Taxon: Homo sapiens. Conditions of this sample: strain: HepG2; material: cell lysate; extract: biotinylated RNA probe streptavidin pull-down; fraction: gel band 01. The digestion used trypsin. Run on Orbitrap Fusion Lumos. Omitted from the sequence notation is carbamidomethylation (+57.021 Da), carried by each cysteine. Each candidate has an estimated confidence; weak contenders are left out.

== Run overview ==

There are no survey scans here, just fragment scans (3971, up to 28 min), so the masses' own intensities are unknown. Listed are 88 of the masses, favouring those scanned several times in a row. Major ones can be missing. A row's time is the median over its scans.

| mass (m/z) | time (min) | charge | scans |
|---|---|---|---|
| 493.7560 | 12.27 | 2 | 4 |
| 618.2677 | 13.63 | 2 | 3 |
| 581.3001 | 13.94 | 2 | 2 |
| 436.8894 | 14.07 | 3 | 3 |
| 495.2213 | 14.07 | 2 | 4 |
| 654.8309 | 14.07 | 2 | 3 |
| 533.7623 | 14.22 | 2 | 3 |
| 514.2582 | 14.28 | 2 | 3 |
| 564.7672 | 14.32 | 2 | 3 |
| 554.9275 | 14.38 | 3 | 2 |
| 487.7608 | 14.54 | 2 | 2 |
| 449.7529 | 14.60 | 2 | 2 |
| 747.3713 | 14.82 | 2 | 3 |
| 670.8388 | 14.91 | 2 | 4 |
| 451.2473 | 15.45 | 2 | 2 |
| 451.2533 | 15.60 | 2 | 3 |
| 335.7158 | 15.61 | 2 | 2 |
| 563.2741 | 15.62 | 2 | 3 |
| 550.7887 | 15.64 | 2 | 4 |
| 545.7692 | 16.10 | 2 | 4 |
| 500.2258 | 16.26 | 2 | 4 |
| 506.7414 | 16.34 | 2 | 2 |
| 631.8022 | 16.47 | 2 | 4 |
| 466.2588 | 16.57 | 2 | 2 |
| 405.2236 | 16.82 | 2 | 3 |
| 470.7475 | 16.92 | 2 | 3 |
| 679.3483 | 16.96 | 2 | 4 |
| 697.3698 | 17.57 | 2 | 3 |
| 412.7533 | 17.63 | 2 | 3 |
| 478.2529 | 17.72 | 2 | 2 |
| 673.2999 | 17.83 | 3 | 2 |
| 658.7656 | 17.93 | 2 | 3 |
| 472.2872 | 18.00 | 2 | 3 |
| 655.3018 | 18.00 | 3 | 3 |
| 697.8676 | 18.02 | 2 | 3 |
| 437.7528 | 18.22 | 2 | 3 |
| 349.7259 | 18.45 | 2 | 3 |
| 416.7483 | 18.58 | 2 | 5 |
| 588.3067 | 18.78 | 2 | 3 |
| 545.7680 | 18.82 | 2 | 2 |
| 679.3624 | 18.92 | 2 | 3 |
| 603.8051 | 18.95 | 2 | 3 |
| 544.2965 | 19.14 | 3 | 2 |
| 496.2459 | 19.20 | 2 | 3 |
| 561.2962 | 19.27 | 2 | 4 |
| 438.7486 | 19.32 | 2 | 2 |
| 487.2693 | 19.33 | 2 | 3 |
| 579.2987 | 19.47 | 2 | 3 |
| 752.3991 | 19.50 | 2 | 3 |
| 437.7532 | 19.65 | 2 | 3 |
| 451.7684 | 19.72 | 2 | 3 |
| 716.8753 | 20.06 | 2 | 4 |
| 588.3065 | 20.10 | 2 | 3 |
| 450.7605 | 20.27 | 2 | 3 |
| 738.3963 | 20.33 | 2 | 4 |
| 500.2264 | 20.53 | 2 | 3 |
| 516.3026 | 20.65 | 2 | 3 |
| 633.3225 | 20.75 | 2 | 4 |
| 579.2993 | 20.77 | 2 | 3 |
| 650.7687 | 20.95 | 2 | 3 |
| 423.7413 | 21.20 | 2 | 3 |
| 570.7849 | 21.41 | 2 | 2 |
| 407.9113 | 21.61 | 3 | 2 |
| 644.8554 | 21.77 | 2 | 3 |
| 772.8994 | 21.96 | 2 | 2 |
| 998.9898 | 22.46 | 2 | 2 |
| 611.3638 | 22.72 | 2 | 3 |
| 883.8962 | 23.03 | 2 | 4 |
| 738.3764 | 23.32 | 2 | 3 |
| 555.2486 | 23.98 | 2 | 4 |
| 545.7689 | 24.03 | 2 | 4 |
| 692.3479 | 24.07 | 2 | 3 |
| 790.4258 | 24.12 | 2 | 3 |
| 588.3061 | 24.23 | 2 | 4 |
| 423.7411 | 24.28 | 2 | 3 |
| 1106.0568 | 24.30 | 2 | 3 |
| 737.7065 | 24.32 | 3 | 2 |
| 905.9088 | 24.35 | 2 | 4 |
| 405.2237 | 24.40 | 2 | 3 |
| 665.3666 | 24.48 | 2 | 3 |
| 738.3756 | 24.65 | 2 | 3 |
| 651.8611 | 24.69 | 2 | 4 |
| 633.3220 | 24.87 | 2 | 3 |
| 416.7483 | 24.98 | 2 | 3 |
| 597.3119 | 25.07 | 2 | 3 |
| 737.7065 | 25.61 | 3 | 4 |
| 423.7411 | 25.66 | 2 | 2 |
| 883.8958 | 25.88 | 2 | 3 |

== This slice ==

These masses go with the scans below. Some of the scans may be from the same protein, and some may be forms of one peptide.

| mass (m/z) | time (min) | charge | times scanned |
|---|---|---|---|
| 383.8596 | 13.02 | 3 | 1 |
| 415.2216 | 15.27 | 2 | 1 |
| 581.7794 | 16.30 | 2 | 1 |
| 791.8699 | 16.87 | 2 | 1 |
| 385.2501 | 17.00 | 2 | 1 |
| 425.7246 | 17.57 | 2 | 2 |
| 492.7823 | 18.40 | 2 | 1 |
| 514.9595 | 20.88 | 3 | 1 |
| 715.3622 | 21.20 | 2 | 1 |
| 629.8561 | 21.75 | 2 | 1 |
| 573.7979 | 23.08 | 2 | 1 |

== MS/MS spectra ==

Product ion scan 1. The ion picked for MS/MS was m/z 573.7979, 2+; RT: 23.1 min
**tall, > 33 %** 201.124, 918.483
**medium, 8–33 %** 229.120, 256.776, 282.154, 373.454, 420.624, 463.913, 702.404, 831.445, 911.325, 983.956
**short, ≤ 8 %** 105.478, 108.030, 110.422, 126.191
Marked peaks: 702.404 [y6+], 831.445 [y7+ +E], 918.483 [y8+ +S], 229.120 [b2+ +DL], 201.124 [a2+]
Likeliest peptide: DLSEELEALK
Confidence: good, 90%
Other contenders: n/a
Source protein: Myosin-10 (MYH10, P35580)

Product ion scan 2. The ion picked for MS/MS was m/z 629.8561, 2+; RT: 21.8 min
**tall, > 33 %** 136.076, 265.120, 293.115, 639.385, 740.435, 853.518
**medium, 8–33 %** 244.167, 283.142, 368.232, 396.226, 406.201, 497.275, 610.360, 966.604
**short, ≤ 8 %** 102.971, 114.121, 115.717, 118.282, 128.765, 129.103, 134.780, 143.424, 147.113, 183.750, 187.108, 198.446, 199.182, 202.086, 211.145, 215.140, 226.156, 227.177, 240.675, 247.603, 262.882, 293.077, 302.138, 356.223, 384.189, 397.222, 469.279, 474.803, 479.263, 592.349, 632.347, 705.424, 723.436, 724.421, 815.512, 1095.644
Marked peaks: 147.113 [y1+ +K], 244.167 [y2+ +P], 639.385 [y6+], 740.435 [y7+ +T], 853.518 [y8+ +L], 966.604 [y9+ +I], 1095.644 [y10+ +E], 293.115 [b2+ +YE], 406.201 [b3+ +I], 129.103 [y1-H2O+], 226.156 [y2-H2O+], 474.803 [y9-H2O++], 265.120 [a2+], 199.182 [int(IL-CO)], 211.145 [int(IP)], 215.140 [int(LT)], 227.177 [int(IL)], 283.142 [int(PNA)], 384.189 [int(TPNA)], 396.226 [int(PNAI)], 136.076 [immonium Y]
Likeliest peptide: YEILTPNAIPK
Confidence: firm, 99%
Other contenders: n/a
Source protein: Myosin-10 (MYH10, P35580) (or a close relative)

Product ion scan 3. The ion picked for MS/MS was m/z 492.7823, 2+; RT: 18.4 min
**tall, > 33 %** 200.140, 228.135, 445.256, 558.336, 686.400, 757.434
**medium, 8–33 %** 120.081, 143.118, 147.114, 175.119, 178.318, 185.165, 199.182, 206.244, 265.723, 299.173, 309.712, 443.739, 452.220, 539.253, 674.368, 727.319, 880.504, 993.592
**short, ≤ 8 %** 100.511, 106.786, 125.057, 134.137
Marked peaks: 175.119 [y1+ +R], 445.256 [y4+ +AAQ], 558.336 [y5+ +L], 686.400 [y6+ +Q], 757.434 [y7+ +A], 228.135 [b2+ +NL], 299.173 [b3+ +A], 200.140 [a2+]
Likeliest peptide: NLAQLAAQR
Confidence: firm, 99%
Other contenders: n/a
Source protein: Calcineurin-binding protein cabin-1 (CABIN1, Q9Y6J0)

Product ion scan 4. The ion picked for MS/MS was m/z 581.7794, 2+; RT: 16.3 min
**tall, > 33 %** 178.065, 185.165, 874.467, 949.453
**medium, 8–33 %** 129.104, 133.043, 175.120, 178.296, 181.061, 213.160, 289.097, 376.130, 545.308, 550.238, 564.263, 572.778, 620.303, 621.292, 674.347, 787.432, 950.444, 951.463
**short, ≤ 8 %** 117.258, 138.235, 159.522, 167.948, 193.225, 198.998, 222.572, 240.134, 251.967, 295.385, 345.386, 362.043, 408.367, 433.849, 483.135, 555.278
Marked peaks: 175.120 [y1+ +R], 545.308 [y4+ +EIQ], 674.347 [y5+ +E], 787.432 [y6+ +L], 874.467 [y7+ +S], 289.097 [b2+ +CQ], 376.130 [b3+ +S], 133.043 [a1+], 572.778 [p-H2O++]
Likeliest peptide: CQSLEEIQR
Confidence: firm, 99%
Other contenders: n/a
Source protein: Calcineurin-binding protein cabin-1 (CABIN1, Q9Y6J0)

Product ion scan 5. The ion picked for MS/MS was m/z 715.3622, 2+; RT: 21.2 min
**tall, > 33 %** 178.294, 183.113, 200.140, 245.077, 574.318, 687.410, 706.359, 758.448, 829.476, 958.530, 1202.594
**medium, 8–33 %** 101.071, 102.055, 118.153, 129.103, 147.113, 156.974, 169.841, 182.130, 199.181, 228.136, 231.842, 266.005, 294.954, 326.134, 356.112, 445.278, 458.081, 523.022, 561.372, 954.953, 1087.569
Marked peaks: 147.113 [y1+ +K], 445.278 [y4+ +QAV], 574.318 [y5+ +E], 687.410 [y6+ +L], 758.448 [y7+ +A], 829.476 [y8+ +A], 958.530 [y9+ +E], 1087.569 [y10+ +E], 1202.594 [y11+ +D], 228.136 [b2+ +QV], 129.103 [y1-H2O+], 326.134 [b3-NH3+], 101.071 [a1+], 200.140 [a2+], 706.359 [p-H2O++], 245.077 [int(DE)], 102.055 [immonium E]
Likeliest peptide: QVDEEAALEQAVK
Confidence: firm, 99%
Other contenders: n/a
Source protein: Calcineurin-binding protein cabin-1 (CABIN1, Q9Y6J0)

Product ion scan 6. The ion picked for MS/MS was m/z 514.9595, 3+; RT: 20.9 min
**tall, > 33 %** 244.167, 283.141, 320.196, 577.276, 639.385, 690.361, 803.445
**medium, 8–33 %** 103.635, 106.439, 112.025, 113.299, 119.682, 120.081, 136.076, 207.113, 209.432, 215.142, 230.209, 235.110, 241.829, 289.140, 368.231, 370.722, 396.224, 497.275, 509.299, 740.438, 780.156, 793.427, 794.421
Relative to scan 2, the neutral mass is about 284.16 Da heavier. The peaks in common include scan 2's y2+, y6+ and y7+. Moved by the same mass: scan 2's b2+ to 577.276 (b4+ here), b3+ to 690.361 (b5+ here).
Marked peaks: 244.167 [y2+ +PK], 639.385 [y6+], 320.196 [y6++], 740.438 [y7+ +T], 370.722 [y7++], 577.276 [b4+], 289.140 [b4++], 690.361 [b5+ +I], 803.445 [b6+ +L], 215.142 [int(LT)], 283.141 [int(PNA)], 396.224 [int(PNAI)], 136.076 [immonium Y]
Likeliest peptide: QRYEILTPNAIPK
Confidence: good, 90%
Other contenders: n/a
Source protein: Myosin-10 (MYH10, P35580) (or a close relative)

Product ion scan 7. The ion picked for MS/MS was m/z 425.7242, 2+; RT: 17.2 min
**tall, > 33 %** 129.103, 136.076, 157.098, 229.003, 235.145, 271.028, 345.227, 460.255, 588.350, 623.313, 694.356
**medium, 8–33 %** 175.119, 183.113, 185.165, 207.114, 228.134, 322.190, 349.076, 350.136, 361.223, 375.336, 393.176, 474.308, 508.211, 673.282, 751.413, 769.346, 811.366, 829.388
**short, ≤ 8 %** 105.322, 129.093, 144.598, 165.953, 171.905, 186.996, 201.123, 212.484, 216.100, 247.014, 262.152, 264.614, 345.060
Marked peaks: 175.119 [y1+ +R], 345.227 [y3+ +LG], 460.255 [y4+ +D], 623.313 [y5+ +Y], 694.356 [y6+ +A], 157.098 [b2+ +GV], 228.134 [b3+ +A], 129.103 [a2+], 350.136 [int(AYD)], 136.076 [immonium Y]
Likeliest peptide: GVAYDLGR
Confidence: firm, 99%
Other contenders: n/a
Source protein: Calcineurin-binding protein cabin-1 (CABIN1, Q9Y6J0)

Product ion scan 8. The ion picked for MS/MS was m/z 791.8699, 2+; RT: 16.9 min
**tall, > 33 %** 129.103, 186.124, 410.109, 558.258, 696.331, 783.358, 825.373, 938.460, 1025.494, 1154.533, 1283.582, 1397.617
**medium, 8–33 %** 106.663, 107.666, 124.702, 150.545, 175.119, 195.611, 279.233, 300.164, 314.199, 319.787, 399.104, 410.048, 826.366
Marked peaks: 175.119 [y1+ +R], 696.331 [y6+], 825.373 [y7+ +E], 938.460 [y8+ +L], 1025.494 [y9+ +S], 1154.533 [y10+ +E], 1283.582 [y11+ +E], 1397.617 [y12+ +N], 186.124 [b2+ +GK], 300.164 [b3+ +N], 558.258 [b5+ +EE], 783.358 [p-NH3++]
Likeliest peptide: GKNEESLESTEGFR
Confidence: firm, 99%
Other contenders: n/a
Source protein: Calcineurin-binding protein cabin-1 (CABIN1, Q9Y6J0)

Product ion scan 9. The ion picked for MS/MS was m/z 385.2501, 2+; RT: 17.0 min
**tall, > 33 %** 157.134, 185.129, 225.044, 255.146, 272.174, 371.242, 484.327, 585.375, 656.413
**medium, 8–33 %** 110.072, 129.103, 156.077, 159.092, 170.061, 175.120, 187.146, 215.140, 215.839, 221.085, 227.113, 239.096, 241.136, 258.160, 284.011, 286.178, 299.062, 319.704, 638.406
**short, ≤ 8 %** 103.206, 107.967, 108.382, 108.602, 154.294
Marked peaks: 175.120 [y1+ +R], 272.174 [y2+ +P], 371.242 [y3+ +V], 484.327 [y4+ +I], 585.375 [y5+ +T], 656.413 [y6+ +A], 185.129 [b2+ +IA], 286.178 [b3+ +T], 255.146 [y2-NH3+], 638.406 [y6-H2O+], 319.704 [y6-H2O++], 157.134 [a2+], 187.146 [int(TI-CO)], 215.140 [int(TI)]
Likeliest peptide: IATIVPR
Confidence: firm, 99%
Other contenders: n/a
Source protein: Calcineurin-binding protein cabin-1 (CABIN1, Q9Y6J0)

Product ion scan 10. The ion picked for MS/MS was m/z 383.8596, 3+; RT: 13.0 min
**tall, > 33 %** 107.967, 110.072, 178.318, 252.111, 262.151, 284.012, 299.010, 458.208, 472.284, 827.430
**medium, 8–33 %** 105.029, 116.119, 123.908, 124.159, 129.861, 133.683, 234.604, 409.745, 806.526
Marked peaks: 262.151 [y2+ +SR], 472.284 [y4+ +PL], 827.430 [y7+ +PEE], 252.111 [int(GGH)], 110.072 [immonium H]
Likeliest peptide: AGGHPEEPLSR
Confidence: good, 90%
Other contenders: n/a
Source protein: Calcineurin-binding protein cabin-1 (CABIN1, Q9Y6J0)

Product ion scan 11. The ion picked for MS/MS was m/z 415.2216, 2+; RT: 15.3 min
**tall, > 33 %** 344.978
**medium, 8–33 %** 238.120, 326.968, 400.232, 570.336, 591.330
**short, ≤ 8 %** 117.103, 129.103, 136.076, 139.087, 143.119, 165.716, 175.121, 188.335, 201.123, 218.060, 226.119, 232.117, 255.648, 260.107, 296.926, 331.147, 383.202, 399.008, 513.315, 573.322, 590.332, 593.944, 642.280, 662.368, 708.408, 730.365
Marked peaks: 175.121 [y1+ +R], 400.232 [y4+ +PGA], 513.315 [y5+ +L], 570.336 [y6+ +G], 730.365 [y7+ +C], 260.107 [b2+ +VC], 383.202 [y4-NH3+]
Likeliest peptide: VCGLPGAR
Confidence: firm, 99%
Other contenders: n/a
Source protein: Calcineurin-binding protein cabin-1 (CABIN1, Q9Y6J0)

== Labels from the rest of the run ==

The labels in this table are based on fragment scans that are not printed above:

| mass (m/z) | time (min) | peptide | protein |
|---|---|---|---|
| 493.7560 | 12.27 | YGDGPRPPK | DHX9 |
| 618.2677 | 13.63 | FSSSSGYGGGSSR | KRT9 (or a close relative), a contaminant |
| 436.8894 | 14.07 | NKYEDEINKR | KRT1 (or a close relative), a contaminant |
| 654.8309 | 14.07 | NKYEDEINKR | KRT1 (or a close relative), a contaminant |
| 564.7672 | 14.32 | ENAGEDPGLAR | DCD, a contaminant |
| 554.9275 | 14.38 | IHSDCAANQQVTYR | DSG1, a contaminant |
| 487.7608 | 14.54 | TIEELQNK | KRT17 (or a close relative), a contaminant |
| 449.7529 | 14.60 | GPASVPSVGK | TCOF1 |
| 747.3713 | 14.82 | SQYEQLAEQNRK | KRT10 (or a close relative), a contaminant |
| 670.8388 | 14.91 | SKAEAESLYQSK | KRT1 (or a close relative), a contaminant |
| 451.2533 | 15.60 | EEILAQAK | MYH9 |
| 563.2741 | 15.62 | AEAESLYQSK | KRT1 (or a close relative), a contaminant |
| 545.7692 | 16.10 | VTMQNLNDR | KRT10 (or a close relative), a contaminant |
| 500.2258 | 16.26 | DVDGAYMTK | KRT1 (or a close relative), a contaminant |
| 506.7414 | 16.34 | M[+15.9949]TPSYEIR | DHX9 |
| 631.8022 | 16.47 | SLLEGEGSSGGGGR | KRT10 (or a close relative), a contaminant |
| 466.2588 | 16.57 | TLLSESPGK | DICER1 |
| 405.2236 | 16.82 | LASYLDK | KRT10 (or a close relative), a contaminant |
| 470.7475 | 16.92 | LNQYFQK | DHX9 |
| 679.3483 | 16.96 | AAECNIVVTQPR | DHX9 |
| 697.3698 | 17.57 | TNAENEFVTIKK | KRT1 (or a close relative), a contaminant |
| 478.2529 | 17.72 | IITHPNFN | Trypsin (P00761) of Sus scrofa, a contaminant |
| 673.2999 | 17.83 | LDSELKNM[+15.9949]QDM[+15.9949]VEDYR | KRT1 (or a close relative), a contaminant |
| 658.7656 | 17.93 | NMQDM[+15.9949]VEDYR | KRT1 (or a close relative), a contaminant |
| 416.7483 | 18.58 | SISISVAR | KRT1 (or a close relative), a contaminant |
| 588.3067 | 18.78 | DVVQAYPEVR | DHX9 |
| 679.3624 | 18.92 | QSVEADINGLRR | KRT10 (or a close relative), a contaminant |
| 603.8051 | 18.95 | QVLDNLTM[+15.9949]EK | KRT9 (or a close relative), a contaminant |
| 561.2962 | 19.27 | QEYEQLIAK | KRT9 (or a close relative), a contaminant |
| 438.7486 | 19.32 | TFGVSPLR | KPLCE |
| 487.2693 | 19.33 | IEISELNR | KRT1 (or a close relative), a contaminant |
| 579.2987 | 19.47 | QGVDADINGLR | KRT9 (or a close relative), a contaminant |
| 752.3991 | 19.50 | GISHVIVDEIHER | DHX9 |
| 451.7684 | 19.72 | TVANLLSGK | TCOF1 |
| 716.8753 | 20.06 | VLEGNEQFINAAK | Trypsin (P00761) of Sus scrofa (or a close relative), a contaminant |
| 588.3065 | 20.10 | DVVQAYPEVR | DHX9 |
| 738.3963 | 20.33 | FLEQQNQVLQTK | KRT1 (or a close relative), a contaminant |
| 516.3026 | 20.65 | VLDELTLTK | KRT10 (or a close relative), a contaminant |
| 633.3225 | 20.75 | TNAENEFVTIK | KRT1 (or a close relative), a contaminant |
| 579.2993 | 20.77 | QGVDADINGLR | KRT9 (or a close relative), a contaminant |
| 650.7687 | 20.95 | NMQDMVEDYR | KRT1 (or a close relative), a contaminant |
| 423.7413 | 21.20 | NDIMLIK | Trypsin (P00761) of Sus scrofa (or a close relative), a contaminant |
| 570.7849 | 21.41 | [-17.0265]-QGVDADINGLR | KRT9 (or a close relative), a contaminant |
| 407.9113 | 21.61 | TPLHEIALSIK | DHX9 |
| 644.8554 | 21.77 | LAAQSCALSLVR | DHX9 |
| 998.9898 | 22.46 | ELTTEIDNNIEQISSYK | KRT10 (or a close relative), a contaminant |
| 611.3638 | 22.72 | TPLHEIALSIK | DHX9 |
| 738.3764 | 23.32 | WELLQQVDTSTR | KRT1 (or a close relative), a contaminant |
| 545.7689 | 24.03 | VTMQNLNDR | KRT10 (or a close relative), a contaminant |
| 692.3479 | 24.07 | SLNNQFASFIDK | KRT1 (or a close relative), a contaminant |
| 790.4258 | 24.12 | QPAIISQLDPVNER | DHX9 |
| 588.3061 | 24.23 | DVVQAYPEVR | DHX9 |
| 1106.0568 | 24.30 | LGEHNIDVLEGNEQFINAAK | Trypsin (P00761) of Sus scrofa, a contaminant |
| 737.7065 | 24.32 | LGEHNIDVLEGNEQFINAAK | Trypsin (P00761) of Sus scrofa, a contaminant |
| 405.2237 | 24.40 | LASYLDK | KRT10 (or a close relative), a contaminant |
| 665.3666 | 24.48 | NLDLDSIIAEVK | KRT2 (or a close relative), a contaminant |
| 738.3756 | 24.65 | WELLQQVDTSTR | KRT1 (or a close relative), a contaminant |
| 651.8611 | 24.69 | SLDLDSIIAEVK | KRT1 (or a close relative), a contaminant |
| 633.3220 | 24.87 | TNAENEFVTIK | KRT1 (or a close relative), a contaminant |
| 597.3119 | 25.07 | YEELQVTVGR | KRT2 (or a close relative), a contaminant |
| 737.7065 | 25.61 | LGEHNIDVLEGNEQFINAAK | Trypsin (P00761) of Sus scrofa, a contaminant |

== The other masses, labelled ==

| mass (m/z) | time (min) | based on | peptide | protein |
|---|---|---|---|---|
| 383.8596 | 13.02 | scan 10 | AGGHPEEPLSR | CABIN1 |
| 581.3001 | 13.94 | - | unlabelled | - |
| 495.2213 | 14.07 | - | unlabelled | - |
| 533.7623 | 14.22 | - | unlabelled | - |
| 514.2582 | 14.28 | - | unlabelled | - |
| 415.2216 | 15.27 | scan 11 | VCGLPGAR | CABIN1 |
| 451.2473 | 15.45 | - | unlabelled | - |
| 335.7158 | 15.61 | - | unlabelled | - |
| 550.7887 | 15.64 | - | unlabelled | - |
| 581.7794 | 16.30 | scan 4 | CQSLEEIQR | CABIN1 |
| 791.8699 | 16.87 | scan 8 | GKNEESLESTEGFR | CABIN1 |
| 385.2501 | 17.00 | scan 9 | IATIVPR | CABIN1 |
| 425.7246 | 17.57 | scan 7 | GVAYDLGR | CABIN1 |
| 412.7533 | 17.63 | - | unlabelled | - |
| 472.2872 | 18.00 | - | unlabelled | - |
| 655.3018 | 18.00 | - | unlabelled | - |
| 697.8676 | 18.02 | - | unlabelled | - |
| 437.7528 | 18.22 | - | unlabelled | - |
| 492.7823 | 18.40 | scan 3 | NLAQLAAQR | CABIN1 |
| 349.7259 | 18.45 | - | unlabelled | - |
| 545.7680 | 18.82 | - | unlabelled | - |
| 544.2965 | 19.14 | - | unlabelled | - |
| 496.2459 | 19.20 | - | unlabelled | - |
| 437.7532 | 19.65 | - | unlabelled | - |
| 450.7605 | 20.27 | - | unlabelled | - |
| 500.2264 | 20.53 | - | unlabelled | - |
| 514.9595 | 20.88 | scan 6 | QRYEILTPNAIPK | MYH10 (or a close relative) |
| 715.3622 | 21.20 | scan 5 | QVDEEAALEQAVK | CABIN1 |
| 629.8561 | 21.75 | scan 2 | YEILTPNAIPK | MYH10 (or a close relative) |
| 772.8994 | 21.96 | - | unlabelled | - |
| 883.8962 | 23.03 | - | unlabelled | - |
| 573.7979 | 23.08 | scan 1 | DLSEELEALK | MYH10 |
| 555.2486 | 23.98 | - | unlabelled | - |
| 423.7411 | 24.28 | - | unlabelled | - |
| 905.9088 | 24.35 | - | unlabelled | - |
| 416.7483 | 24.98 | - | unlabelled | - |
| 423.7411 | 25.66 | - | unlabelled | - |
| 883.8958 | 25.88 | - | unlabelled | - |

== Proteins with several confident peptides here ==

- Scans 1, 2 and 6: 3 peptides of Myosin-10 (MYH10, P35580). These scans cover residues 726-738 and 1143-1152 of its 1976 residues. 2 of the peptides could also come from a close relative.
- Scans 3, 4, 5, 7, 8, 9, 10 and 11: 8 peptides of Calcineurin-binding protein cabin-1 (CABIN1, Q9Y6J0). These scans cover residues 95-103, 690-698, 1012-1018, 1434-1447, 1678-1685, 1832-1842, 1873-1880 and 1894-1906 of its 2220 residues.